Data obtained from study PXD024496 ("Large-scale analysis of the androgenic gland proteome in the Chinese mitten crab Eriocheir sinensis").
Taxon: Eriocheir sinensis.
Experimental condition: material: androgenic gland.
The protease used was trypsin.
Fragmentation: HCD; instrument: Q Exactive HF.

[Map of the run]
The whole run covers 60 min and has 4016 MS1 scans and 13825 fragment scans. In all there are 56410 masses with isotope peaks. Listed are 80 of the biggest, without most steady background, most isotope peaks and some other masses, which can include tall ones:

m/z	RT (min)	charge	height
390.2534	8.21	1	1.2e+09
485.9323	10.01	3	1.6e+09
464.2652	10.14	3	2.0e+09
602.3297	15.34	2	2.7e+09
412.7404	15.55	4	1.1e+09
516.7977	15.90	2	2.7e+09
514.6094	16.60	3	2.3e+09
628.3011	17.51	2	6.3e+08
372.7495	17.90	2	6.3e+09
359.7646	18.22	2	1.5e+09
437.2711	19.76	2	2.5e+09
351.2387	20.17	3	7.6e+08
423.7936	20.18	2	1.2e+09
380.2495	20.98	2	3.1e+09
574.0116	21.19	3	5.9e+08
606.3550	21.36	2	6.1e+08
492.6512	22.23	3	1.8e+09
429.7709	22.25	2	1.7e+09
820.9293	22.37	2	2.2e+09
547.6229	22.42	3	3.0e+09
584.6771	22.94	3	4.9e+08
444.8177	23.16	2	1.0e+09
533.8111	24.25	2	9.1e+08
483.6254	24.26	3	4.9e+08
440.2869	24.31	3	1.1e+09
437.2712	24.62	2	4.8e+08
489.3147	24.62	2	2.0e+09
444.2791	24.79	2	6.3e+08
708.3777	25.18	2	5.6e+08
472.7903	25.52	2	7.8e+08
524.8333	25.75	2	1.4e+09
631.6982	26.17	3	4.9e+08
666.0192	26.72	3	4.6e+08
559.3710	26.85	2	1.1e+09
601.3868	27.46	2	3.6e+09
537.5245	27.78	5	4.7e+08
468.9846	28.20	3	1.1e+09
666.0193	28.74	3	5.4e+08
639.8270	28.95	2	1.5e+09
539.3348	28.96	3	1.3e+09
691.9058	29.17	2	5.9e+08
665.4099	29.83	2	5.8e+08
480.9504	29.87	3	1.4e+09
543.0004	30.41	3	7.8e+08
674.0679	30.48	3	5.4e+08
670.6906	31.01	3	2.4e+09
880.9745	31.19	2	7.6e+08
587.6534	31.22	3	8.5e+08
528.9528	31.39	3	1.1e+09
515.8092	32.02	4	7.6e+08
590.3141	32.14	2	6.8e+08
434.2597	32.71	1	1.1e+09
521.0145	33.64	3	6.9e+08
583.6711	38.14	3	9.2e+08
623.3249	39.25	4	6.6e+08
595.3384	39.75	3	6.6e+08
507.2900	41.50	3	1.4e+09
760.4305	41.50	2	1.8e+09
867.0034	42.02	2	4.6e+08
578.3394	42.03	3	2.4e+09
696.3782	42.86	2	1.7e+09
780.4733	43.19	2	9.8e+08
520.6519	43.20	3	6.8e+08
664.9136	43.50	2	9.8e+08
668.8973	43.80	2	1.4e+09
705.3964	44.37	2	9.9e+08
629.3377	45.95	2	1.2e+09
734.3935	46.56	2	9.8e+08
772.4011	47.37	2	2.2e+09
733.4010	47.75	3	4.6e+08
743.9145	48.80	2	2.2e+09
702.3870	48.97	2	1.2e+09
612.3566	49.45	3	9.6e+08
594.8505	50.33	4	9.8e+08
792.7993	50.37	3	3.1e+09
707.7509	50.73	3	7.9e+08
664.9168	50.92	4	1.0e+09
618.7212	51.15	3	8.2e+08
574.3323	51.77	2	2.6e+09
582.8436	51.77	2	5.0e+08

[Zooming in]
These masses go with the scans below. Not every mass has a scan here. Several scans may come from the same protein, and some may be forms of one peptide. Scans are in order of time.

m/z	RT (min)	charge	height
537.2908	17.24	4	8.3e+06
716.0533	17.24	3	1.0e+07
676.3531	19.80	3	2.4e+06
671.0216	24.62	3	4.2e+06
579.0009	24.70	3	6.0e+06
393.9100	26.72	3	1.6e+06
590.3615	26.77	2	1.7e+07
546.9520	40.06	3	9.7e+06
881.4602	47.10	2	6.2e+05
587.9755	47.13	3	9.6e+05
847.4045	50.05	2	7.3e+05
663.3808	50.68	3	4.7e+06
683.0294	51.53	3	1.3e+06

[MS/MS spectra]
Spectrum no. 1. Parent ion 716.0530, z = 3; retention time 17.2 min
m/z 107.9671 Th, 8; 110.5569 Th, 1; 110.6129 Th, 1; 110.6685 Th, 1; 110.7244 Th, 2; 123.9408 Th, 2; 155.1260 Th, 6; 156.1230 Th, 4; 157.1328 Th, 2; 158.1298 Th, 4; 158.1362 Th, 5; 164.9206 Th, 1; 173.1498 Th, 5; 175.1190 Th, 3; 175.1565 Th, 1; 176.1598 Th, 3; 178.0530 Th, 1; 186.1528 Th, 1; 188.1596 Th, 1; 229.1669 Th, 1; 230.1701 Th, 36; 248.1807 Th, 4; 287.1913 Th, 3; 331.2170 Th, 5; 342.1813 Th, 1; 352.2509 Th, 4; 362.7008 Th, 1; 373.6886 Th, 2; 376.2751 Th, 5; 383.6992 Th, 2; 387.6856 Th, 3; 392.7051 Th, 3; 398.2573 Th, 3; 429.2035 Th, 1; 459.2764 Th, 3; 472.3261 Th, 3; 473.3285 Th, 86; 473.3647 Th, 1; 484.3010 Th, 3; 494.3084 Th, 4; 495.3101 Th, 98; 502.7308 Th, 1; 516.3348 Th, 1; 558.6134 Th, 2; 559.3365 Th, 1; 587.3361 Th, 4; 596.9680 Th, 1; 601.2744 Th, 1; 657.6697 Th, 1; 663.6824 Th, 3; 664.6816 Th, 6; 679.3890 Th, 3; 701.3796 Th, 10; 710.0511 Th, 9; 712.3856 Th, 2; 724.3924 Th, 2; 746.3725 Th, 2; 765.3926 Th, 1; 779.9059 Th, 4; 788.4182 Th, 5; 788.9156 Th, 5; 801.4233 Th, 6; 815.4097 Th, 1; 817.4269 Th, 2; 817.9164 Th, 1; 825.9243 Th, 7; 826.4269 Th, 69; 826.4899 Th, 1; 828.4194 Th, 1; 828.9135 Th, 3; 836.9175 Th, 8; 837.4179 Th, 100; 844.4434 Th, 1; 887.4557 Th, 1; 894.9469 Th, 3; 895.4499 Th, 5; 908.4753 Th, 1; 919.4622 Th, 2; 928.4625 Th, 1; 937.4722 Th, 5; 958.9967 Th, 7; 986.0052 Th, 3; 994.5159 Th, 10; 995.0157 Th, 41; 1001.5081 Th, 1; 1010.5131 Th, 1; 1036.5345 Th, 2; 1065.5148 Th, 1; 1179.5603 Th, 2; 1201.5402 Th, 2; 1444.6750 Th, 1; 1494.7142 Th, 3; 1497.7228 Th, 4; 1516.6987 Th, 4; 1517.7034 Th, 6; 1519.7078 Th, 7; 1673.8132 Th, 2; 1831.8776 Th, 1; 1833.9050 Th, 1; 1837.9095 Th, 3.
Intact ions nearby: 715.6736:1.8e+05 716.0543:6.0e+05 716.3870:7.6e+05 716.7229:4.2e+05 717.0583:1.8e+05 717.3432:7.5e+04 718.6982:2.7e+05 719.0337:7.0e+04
Peaks accounted for: 230.17 whole tag, 331.22 b1, 362.70 b4++, 376.28 y1, 459.28 b2, 473.33 y2, 559.34 a3, 587.34 b3, 601.27 b7++, 710.05 precursor-H2O+++, 724.39 b4, 779.91 b8++, 828.42 b9-H2O++, 837.42 b9++, 844.44 y9++, 887.46 b5, 908.48 y10++, 1201.54 b7, 1673.81 b9
Interpretation: [TMT6plex]-TQQHYYEK[TMT6plex]DPK[TMT6plex] and a sodium ion in place of a proton (+21.982 Da), position not fixed by the fragments - highly likely, 90%
Source protein: Glycogen phosphorylase, muscle form (PYGM, P00489, Oryctolagus cuniculus), a common contaminant

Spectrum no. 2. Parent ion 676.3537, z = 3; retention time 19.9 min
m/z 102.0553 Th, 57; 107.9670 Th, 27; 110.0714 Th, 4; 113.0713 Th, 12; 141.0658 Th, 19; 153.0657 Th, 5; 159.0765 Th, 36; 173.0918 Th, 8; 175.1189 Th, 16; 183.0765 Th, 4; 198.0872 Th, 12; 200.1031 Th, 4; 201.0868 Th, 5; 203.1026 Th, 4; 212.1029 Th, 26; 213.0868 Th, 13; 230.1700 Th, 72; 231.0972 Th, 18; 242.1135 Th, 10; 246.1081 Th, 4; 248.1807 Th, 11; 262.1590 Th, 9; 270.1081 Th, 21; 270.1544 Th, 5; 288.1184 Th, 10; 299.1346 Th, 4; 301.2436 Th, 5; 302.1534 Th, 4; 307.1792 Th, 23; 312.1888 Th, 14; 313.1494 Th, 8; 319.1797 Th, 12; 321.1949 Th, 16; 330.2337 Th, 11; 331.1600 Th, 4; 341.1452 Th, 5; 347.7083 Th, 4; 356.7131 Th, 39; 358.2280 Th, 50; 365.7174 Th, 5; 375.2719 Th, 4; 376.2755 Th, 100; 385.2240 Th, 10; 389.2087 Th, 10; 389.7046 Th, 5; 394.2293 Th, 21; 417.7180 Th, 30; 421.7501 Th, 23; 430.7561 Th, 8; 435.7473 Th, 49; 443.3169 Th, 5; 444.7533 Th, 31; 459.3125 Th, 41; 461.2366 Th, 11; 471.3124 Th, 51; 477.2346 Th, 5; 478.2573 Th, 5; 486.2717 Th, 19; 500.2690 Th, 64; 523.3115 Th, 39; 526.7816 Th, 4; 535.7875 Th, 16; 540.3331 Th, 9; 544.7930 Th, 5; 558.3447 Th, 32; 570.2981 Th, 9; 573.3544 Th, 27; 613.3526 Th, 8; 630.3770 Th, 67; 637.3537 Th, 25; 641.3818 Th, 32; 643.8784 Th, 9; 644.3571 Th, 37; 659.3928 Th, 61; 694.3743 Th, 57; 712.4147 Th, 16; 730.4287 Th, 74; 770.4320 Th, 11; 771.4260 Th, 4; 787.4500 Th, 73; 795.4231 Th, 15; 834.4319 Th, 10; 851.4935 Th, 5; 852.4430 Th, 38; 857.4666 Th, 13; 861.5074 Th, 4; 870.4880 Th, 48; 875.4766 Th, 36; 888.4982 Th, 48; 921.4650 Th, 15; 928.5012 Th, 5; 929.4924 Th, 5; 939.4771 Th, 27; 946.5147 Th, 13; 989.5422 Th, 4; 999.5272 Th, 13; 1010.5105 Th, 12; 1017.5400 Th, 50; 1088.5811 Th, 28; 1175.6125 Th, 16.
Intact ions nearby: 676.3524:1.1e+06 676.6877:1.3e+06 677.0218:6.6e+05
Peaks accounted for: 102.06 imm(E), 141.07 internal GT-H2O, 159.08 internal GT, 173.09 internal TA, 183.08 internal EA-H2O, 201.09 internal EA, 203.10 internal TE-CO, 213.09 internal TE-H2O, 230.17 whole tag, 231.10 internal TE, 246.11 internal SGT, 262.16 y2++, 270.11 internal GTE-H2O, 288.12 internal GTE, 319.18 y3++, 330.23 a1, 331.16 internal TAGT, 358.23 b1, 376.28 y1, 389.21 y5-H2O++, 389.70 y5-NH3++, 417.72 y6-H2O++, 443.32 a2, 459.31 y2-CH4SO, 461.24 y7-H2O++, 471.31 b2, 523.31 y2, 540.33 b3-H2O, 558.34 b3, 573.35 y3-CH4SO, 630.38 y4-CH4SO, 637.35 y3, 641.38 b4-H2O, 659.39 b4, 694.37 y4, 712.41 b5-H2O, 730.43 b5, 787.45 b6, 795.42 y5, 834.43 y6-H2O, 852.44 y6, 870.49 b7-H2O, 875.48 y7-CH4SO, 888.50 b7, 921.47 y7-H2O, 939.48 y7, 946.51 y8-CH4SO, 989.54 a8, 999.53 b8-H2O, 1010.51 y8, 1017.54 b8, 1088.58 b9, 1175.61 b10
Interpretation: [TMT6plex]-QISTAGTEASGTGNM[Oxidation]K[TMT6plex] - almost certain, 99%
Source protein: Glycogen phosphorylase, muscle form (PYGM, P00489, Oryctolagus cuniculus), a common contaminant

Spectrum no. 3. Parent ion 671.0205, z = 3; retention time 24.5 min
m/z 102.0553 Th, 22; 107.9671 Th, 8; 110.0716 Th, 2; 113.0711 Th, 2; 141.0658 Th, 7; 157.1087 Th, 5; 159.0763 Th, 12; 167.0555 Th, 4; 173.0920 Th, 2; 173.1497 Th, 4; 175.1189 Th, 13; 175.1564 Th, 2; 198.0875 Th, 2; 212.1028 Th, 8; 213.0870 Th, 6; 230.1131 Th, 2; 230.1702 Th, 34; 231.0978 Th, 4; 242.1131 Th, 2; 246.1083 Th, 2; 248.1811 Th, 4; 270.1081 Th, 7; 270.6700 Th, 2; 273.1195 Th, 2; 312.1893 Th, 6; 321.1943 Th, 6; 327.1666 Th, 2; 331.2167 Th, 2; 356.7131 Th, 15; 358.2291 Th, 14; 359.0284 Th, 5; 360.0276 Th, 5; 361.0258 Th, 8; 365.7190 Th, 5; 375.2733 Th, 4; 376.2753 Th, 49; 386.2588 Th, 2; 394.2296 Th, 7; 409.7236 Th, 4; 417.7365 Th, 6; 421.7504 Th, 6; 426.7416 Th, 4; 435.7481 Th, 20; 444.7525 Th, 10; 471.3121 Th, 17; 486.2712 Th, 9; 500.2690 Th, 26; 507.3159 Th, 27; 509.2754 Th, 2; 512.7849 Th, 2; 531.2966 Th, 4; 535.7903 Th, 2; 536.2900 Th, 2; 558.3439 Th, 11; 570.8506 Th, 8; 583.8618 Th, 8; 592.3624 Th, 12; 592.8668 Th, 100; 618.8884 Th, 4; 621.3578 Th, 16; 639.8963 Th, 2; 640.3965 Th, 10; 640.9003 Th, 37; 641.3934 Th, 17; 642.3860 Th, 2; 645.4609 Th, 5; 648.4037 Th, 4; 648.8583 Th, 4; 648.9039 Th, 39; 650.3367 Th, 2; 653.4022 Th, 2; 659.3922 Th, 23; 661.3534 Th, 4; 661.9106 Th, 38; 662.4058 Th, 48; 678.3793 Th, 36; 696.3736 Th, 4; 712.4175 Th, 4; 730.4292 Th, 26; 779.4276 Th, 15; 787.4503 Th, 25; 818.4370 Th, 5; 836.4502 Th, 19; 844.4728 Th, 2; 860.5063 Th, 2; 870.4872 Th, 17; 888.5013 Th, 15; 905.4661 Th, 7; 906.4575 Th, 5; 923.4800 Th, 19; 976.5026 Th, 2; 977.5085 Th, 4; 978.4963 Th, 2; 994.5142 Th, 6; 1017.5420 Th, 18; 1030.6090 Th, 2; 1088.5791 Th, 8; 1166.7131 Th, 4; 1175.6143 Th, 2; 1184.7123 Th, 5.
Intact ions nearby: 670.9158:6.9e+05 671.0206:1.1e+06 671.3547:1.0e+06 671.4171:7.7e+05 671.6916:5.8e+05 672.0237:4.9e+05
Compared with scan 2, the neutral mass is about 16.00 Da lighter. Shared peaks include scan 2's b4, b5, b6, b7, b8, b9, b10 and y1. Shifted by that mass: scan 2's y2 to 507.32, y3 to 621.36, y4 to 678.38, y5 to 779.43, y6 to 836.45.
Peaks accounted for: 102.06 imm(E), 212.10 internal TAG-H2O, 230.11 internal TAG, 230.17 whole tag, 246.11 internal SGT, 273.12 internal TGN, 358.23 b1, 376.28 y1, 409.72 y6-H2O++, 471.31 b2, 507.32 y2, 558.34 b3, 621.36 y3, 659.39 b4, 661.35 y4-NH3, 678.38 y4, 712.42 b5-H2O, 730.43 b5, 779.43 y5, 787.45 b6, 818.44 y6-H2O, 836.45 y6, 860.51 a7, 870.49 b7-H2O, 888.50 b7, 905.47 y7-H2O, 906.46 y7-NH3, 923.48 y7, 976.50 y8-H2O, 994.51 y8, 1017.54 b8, 1088.58 b9, 1175.61 b10
Interpretation: [TMT6plex]-QISTAGTEASGTGNMK[TMT6plex] - almost certain, 99%
Source protein: Glycogen phosphorylase, muscle form (PYGM, P00489, Oryctolagus cuniculus), a common contaminant

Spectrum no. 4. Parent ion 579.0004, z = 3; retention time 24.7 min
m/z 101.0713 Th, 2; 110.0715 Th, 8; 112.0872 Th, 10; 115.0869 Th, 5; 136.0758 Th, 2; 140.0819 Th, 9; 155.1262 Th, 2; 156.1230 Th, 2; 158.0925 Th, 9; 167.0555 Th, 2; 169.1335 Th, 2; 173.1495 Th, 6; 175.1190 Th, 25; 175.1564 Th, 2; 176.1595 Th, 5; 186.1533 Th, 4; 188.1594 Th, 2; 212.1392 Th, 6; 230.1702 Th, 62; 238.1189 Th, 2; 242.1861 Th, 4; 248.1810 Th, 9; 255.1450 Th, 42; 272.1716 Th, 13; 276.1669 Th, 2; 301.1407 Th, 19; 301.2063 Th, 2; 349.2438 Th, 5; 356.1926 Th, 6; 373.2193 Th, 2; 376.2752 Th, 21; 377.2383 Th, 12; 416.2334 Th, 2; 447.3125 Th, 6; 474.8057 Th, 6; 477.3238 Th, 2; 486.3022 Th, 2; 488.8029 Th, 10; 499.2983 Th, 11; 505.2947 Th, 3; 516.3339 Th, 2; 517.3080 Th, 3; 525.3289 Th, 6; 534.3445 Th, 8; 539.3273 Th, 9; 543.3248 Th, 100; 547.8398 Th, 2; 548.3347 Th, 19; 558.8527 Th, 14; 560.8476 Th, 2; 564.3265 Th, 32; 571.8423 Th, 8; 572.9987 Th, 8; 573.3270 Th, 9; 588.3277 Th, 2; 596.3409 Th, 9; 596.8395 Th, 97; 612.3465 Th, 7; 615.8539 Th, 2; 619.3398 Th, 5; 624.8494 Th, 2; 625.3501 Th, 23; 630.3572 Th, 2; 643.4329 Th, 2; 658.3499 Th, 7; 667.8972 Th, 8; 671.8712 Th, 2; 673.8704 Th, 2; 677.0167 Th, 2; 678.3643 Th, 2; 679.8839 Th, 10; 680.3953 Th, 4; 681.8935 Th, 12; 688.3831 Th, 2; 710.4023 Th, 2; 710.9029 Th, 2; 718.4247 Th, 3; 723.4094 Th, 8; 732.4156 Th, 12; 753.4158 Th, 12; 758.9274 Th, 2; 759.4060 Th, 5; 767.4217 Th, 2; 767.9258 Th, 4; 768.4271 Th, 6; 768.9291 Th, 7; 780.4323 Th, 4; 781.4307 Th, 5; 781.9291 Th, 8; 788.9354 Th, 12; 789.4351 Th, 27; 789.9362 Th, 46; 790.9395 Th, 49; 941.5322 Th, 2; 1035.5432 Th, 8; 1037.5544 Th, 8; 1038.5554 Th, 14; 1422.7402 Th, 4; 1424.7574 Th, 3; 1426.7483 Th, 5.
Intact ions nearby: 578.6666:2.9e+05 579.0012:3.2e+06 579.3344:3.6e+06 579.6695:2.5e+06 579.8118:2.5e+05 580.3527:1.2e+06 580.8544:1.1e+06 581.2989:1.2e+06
Peaks accounted for: 101.07 imm(Q), 112.09 imm(R-NH3), 158.09 y1-NH3, 175.12 y1, 230.17 whole tag, 255.15 y2-NH3, 272.17 y2, 349.24 a1, 356.19 y3-NH3, 373.22 y3, 377.24 b1, 486.30 y4, 488.80 b4++, 505.29 b2, 539.33 b5++, 543.32 y5, 573.00 precursor-H2O+++, 573.33 precursor-NH3+++, 588.33 b6-NH3++, 596.84 b6++, 615.85 y9++, 619.34 b3, 625.35 b7++, 658.35 y6, 679.88 y10++, 681.89 b8++, 688.38 internal NK[TMT6plex]TN[Deamidated], 723.41 b9-H2O++, 732.42 b9++, 759.41 y7
Interpretation: [TMT6plex]-FQNK[TMT6plex]TN[Deamidated]GITPR - almost certain, 99%
Source protein: Glycogen phosphorylase, muscle form (PYGM, P00489, Oryctolagus cuniculus), a common contaminant

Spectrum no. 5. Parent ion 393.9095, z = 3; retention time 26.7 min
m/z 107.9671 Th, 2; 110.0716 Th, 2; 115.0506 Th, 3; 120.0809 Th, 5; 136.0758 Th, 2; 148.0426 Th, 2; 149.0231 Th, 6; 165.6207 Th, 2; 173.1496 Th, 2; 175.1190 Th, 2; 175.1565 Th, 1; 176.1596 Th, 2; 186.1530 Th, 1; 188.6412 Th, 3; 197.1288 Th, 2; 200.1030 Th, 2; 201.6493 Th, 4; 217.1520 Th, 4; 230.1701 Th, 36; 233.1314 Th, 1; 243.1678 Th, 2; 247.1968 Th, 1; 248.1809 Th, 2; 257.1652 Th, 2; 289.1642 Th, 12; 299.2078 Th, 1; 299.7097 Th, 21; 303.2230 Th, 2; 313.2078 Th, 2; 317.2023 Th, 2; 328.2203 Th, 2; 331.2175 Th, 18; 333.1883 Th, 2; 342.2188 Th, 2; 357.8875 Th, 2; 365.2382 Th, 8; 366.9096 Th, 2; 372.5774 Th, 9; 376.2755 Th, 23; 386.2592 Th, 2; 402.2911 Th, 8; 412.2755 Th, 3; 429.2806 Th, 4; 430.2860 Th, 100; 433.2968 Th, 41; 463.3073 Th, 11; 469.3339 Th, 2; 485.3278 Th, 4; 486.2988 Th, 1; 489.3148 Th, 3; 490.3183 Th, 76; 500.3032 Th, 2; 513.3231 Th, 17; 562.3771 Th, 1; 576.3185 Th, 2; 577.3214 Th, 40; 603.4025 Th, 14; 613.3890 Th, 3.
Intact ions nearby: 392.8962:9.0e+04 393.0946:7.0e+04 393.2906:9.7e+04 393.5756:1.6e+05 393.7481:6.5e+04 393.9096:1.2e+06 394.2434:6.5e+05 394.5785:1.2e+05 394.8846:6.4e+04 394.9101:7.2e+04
Peaks accounted for: 115.05 internal GG, 188.64 y1++, 217.15 y2++, 230.17 whole tag, 303.22 a1, 331.22 b1, 372.58 precursor-CH4SO+++, 376.28 y1, 402.29 a2, 412.28 b2-H2O, 430.29 b2, 433.30 y2, 490.32 y3, 513.32 b3-CH4SO, 577.32 b3, 603.40 y4
Interpretation: [TMT6plex]-TVM[Oxidation]IGGK[TMT6plex] - almost certain, 98%
Source protein: Glycogen phosphorylase, muscle form (PYGM, P00489, Oryctolagus cuniculus), a common contaminant

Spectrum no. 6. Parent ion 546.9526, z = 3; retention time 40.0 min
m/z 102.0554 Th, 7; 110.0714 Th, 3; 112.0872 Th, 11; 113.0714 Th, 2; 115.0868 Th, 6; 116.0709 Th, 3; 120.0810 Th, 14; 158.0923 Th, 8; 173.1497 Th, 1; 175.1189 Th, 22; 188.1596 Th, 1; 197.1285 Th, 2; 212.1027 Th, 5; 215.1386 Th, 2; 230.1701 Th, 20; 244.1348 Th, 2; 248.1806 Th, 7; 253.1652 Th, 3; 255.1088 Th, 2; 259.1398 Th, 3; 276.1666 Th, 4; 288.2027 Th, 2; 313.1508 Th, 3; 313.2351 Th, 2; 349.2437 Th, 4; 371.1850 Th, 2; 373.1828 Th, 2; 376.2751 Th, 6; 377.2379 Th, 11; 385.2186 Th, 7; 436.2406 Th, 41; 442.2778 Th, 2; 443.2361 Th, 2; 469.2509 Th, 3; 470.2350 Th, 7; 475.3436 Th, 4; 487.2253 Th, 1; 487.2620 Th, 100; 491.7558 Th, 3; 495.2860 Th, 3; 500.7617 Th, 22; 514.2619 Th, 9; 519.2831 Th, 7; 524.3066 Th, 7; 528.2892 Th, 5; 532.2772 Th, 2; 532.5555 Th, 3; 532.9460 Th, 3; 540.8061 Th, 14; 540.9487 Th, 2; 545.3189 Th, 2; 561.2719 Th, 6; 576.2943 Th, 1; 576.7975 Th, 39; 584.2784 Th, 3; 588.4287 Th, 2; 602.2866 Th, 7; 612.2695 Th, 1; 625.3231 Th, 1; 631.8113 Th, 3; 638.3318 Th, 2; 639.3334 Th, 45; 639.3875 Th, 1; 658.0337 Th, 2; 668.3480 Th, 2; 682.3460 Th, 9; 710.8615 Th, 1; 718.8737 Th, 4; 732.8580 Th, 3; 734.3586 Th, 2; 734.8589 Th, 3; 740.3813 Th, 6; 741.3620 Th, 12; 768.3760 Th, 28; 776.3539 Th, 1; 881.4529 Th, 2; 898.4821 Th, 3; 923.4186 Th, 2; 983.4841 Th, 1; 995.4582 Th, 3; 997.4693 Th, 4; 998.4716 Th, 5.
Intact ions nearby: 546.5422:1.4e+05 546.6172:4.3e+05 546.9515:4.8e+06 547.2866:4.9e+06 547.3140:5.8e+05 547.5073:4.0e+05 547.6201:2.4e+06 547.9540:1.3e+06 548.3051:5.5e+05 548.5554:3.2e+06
Peaks accounted for: 102.06 imm(E), 112.09 imm(R-NH3), 120.08 imm(F), 158.09 y1-NH3, 175.12 y1, 212.10 internal PN, 230.17 whole tag, 244.13 y4++, 259.14 y2-NH3, 276.17 y2, 313.15 internal PNT, 349.24 a1, 371.19 y6-NH3++, 373.18 y3-NH3, 377.24 b1, 385.22 internal LRD, 436.24 y7++, 469.25 y4-H2O, 470.24 y4-NH3, 487.26 y4, 491.76 y8-H2O++, 500.76 y8++, 514.26 internal DELR, 519.28 b6++, 524.31 b2, 540.95 precursor-H2O+++, 576.80 b7++, 584.28 y5-H2O, 602.29 y5, 625.32 b8++, 631.81 y10++, 639.33 b3, 682.35 b9++, 740.38 y6-H2O, 741.36 y6-NH3, 768.38 b4, 881.45 b5, 983.48 y8-NH3
Interpretation: [TMT6plex]-FFDELRDPNTR - almost certain, 99%
Source protein: Glycogen synthase kinase 3 beta (GSK3beta, A0A1I9P1M5, Eriocheir sinensis)

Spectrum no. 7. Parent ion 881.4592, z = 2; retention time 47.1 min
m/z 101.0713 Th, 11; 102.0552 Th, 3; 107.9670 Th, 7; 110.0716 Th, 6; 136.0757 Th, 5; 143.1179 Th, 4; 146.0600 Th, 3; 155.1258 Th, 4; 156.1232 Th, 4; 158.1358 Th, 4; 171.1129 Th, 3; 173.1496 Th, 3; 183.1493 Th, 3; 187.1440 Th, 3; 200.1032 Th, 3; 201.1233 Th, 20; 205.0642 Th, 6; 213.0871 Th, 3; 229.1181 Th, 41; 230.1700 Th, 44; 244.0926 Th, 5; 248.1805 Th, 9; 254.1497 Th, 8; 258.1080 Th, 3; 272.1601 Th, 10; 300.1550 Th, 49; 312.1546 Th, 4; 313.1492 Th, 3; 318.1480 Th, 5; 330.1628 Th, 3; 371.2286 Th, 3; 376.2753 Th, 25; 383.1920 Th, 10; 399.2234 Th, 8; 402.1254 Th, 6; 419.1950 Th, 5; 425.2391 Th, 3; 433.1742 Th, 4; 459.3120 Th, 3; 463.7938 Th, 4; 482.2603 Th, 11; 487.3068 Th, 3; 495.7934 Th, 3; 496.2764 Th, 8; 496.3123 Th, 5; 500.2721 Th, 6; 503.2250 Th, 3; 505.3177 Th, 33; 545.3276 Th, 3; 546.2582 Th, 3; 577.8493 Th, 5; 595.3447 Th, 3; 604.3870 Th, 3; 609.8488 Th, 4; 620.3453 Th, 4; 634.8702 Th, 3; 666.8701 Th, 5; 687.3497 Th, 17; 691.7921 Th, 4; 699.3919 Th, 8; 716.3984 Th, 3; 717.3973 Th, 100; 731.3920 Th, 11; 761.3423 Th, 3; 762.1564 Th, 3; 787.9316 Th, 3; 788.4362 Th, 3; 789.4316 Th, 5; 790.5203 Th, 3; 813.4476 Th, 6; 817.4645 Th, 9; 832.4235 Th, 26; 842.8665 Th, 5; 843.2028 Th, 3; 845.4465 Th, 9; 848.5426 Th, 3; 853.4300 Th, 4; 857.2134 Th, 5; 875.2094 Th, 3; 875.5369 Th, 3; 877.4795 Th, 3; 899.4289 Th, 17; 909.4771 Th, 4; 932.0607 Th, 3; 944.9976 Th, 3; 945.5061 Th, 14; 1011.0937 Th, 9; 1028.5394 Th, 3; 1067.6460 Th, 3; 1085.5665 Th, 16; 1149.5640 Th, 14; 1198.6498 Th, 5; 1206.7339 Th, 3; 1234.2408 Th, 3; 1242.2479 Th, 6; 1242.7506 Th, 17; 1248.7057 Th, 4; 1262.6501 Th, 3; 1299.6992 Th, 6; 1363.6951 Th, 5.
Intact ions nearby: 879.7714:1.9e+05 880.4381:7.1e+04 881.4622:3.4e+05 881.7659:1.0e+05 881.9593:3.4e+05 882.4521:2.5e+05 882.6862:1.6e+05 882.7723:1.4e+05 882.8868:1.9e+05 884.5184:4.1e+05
Peaks accounted for: 102.06 imm(E), 143.12 internal AV-CO, 171.11 internal AV, 201.12 a2, 205.06 internal GM[Oxidation], 213.09 internal DP, 229.12 b2, 230.17 whole tag, 272.16 a3, 300.16 b3, 318.15 internal LGM[Oxidation], 371.23 a4, 376.28 y1, 399.22 b4, 419.20 internal TLGM[Oxidation], 433.17 internal GM[Oxidation]ID, 482.26 b5-H2O, 487.31 y2-H2O, 500.27 b5, 505.32 y2, 595.34 b6-H2O, 620.35 y3, 699.39 y4-H2O, 717.40 y4, 832.42 y5, 945.51 y6, 1028.54 y7-CH4SO, 1085.57 y8-CH4SO, 1149.56 y8, 1198.65 y9-CH4SO, 1262.65 y9, 1299.70 y10-CH4SO, 1363.70 y10
Interpretation: DLAVTLGM[Oxidation]IDPDEK[TMT6plex] - almost certain, 99%
Source protein: 1-Cys peroxiredoxin (PRX6, C5H3W2, Eriocheir sinensis)

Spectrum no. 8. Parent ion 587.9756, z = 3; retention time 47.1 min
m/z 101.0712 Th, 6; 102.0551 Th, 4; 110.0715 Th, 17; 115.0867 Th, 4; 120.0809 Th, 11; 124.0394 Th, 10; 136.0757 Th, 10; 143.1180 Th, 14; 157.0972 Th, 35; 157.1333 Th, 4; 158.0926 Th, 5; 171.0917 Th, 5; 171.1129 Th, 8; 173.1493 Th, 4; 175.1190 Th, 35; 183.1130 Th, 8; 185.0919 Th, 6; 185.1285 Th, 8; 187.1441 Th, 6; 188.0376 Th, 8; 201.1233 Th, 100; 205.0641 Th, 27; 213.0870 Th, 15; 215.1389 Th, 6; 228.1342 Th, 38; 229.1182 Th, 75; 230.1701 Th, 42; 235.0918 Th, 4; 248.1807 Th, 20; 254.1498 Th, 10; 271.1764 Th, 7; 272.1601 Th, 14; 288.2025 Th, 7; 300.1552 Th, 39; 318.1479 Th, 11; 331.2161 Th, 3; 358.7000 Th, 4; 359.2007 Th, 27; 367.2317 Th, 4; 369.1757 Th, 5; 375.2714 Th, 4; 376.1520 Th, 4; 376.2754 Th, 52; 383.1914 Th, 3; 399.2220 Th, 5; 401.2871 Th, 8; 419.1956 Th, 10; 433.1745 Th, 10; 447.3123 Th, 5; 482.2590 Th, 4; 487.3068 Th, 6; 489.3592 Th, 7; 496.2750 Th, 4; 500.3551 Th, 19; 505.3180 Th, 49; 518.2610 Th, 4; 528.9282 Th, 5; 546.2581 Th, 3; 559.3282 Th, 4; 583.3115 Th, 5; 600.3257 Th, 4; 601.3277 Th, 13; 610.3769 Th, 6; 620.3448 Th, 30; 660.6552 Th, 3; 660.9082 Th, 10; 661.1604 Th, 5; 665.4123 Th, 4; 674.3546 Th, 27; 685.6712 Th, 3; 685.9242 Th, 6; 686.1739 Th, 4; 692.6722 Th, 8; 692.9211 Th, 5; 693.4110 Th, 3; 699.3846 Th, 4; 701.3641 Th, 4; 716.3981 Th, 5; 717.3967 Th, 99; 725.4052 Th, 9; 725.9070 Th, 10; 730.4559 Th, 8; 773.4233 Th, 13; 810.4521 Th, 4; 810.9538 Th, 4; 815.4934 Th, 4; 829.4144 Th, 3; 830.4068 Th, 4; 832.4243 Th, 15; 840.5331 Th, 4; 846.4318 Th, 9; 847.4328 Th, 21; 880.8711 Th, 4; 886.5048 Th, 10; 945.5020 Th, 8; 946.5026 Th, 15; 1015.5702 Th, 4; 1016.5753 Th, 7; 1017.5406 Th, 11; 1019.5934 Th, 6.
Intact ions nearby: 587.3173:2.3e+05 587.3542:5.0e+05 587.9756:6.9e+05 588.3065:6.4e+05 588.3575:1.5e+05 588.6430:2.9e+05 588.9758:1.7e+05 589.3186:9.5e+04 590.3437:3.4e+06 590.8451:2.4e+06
The same neutral mass as scan 7, in a different charge state and at about the same time. The peaks in common include scan 7's b3, b4, y1, y2, y3, y4, y5 and y6.
Peaks accounted for: 102.06 imm(E), 143.12 internal AV-CO, 157.13 internal LA-CO, 171.11 internal AV, 185.09 internal DP-CO, 185.13 internal LA, 187.14 internal TL-CO, 201.12 a2, 205.06 internal GM[Oxidation], 213.09 internal DP, 215.14 internal TL, 229.12 b2, 230.17 whole tag, 272.16 a3, 300.16 b3, 318.15 internal LGM[Oxidation], 359.20 y4++, 376.15 internal M[Oxidation]ID, 376.28 y1, 399.22 b4, 419.20 internal TLGM[Oxidation], 433.17 internal GM[Oxidation]ID, 482.26 b5-H2O, 487.31 y2-H2O, 505.32 y2, 620.34 y3, 699.38 y4-H2O, 717.40 y4, 832.42 y5, 945.50 y6
Interpretation: DLAVTLGM[Oxidation]IDPDEK[TMT6plex] - almost certain, 99%
Source protein: 1-Cys peroxiredoxin (PRX6, C5H3W2, Eriocheir sinensis)

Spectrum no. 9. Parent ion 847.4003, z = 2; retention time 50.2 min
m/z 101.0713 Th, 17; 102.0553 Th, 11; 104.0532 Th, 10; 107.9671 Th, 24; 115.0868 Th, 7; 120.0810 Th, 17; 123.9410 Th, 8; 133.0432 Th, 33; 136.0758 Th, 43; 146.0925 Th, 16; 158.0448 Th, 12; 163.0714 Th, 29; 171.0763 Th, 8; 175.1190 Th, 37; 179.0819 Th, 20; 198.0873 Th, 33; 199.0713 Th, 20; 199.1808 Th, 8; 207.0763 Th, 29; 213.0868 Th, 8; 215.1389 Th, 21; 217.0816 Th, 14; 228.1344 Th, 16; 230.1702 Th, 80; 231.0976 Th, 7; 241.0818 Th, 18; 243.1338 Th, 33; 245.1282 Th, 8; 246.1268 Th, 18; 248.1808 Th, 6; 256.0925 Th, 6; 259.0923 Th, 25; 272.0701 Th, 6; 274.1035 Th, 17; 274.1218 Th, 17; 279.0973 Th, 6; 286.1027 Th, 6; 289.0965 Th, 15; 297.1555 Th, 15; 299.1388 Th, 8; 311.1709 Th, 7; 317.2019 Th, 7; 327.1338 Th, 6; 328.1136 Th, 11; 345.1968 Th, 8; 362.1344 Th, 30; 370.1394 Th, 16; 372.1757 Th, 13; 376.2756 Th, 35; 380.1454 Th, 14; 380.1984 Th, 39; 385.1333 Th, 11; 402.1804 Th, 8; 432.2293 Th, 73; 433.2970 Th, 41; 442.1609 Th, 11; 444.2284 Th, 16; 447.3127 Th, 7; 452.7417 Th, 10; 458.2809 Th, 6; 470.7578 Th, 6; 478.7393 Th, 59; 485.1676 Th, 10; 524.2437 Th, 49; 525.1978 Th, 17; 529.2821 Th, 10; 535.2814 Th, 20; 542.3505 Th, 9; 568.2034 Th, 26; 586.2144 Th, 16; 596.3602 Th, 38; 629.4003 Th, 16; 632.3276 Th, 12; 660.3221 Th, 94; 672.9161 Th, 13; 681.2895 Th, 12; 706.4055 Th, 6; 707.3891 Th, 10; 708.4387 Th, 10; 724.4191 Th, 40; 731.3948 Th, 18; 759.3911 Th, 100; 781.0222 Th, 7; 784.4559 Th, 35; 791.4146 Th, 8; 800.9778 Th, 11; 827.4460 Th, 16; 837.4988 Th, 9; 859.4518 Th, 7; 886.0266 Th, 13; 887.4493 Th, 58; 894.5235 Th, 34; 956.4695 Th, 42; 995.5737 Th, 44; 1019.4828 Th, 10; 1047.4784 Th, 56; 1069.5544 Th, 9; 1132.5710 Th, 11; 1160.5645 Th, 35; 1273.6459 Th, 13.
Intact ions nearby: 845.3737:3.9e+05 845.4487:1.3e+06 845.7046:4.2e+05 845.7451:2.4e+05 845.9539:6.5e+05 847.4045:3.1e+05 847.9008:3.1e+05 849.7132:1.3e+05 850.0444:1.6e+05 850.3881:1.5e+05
Peaks accounted for: 101.07 imm(Q), 102.06 imm(E), 104.05 imm(M), 133.04 imm(C(cam)), 163.07 y2, 230.17 whole tag, 274.10 y3-H2O, 317.20 b1, 372.18 internal IEE, 402.18 internal QC[Carbamidomethyl]I, 432.23 b2, 529.28 b3, 632.33 a4, 660.32 b4, 731.39 a5, 759.39 b5, 859.45 a6, 887.45 b6, 1019.48 a7, 1047.48 b7, 1132.57 a8, 1160.56 b8, 1273.65 b9
Interpretation: [TMT6plex]-SDPMVQC[Carbamidomethyl]IIEESG - almost certain, 99%
Source protein: Elongation factor 2 (EF2, I0CF14, Eriocheir sinensis)

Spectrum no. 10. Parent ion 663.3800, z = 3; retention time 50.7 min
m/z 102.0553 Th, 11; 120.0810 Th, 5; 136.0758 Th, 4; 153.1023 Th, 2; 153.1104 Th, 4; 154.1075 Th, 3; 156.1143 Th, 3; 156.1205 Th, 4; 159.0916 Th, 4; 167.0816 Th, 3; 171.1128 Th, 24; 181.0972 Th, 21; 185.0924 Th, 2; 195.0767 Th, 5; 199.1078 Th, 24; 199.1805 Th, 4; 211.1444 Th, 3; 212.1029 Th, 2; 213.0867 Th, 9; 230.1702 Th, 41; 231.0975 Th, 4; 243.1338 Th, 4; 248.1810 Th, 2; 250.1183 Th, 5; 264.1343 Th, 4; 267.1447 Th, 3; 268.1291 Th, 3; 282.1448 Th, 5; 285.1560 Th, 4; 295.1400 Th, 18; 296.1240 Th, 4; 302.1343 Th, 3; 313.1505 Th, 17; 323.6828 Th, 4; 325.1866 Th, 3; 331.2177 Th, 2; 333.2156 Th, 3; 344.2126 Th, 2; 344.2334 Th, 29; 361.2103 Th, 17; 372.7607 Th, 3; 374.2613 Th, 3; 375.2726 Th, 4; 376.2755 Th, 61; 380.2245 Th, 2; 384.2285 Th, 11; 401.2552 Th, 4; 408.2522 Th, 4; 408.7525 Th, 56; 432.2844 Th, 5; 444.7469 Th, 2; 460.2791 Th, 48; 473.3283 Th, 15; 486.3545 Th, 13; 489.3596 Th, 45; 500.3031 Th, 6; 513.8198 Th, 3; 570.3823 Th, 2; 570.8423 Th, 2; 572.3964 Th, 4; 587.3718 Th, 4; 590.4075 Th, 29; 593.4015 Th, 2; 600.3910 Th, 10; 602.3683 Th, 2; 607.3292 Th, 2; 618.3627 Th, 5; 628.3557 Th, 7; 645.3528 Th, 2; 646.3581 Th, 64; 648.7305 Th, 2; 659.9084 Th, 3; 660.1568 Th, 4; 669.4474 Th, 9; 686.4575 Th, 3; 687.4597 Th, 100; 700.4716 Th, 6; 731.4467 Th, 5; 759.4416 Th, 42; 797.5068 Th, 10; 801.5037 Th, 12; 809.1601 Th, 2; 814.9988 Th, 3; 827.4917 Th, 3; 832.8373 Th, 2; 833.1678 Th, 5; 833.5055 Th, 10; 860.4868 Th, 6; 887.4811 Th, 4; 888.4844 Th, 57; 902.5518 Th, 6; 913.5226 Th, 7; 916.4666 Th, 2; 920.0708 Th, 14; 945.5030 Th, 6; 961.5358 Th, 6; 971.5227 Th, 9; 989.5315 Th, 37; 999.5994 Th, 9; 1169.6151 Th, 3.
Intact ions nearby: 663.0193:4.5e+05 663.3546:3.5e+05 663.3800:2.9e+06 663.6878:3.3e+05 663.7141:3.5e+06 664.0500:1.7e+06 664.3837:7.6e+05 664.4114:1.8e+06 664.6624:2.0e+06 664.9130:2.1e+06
Peaks accounted for: 102.06 imm(E), 159.09 imm(W), 171.11 internal TP-CO, 181.10 internal TP-H2O, 199.11 internal TP, 212.10 internal NP, 213.09 internal ET-H2O, 230.17 whole tag, 231.10 internal ET, 243.13 internal IE, 295.14 internal PTN-H2O, 313.15 internal PTN, 333.22 a1, 344.23 y4++, 361.21 b1, 376.28 y1, 401.26 y5++, 432.28 a2, 460.28 b2, 489.36 y2, 500.30 y7++, 572.40 y3-H2O, 590.41 y3, 618.36 a3, 646.36 b3, 669.45 y4-H2O, 687.46 y4, 731.45 a4, 759.44 b4, 801.50 y5, 860.49 a5, 888.48 b5, 902.55 y6, 961.54 a6, 971.52 b6-H2O, 989.53 b6, 999.60 y7, 1169.62 b8-H2O
Interpretation: [TMT6plex]-MVWIETPTNPTLK[TMT6plex] - almost certain, 99%
Source protein: cystathionine gamma-lyase (A0AAU7YU67, Eriocheir sinensis)

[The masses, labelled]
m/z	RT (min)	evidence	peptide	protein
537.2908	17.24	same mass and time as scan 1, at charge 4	[TMT6plex]-TQQHYYEK[TMT6plex]DPK[TMT6plex] with a sodium ion in place of a proton (+21.982 Da); the site is not settled	PYGM of Oryctolagus cuniculus, a contaminant
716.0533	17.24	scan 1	[TMT6plex]-TQQHYYEK[TMT6plex]DPK[TMT6plex] with a sodium ion in place of a proton (+21.982 Da); the site is not settled	PYGM of Oryctolagus cuniculus, a contaminant
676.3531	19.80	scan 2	[TMT6plex]-QISTAGTEASGTGNM[Oxidation]K[TMT6plex]	PYGM of Oryctolagus cuniculus, a contaminant
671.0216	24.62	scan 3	[TMT6plex]-QISTAGTEASGTGNMK[TMT6plex]	PYGM of Oryctolagus cuniculus, a contaminant
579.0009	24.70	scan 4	[TMT6plex]-FQNK[TMT6plex]TN[Deamidated]GITPR	PYGM of Oryctolagus cuniculus, a contaminant
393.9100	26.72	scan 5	[TMT6plex]-TVM[Oxidation]IGGK[TMT6plex]	PYGM of Oryctolagus cuniculus, a contaminant
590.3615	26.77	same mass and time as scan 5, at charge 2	[TMT6plex]-TVM[Oxidation]IGGK[TMT6plex]	PYGM of Oryctolagus cuniculus, a contaminant
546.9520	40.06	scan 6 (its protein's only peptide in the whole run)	[TMT6plex]-FFDELRDPNTR	GSK3beta (rests on one peptide)
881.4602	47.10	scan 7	DLAVTLGM[Oxidation]IDPDEK[TMT6plex]	PRX6
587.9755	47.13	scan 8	DLAVTLGM[Oxidation]IDPDEK[TMT6plex]	PRX6
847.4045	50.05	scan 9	[TMT6plex]-SDPMVQC[Carbamidomethyl]IIEESG	EF2
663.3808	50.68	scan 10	[TMT6plex]-MVWIETPTNPTLK[TMT6plex]	cystathionine gamma-lyase (A0AAU7YU67)
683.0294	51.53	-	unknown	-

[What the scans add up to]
- Scans 1, 2, 3, 4 and 5: 4 peptides of Glycogen phosphorylase, muscle form (PYGM, P00489, Oryctolagus cuniculus), a common contaminant. These scans cover residues 71-81, 480-490, 603-609 and 666-681 of its 843 residues.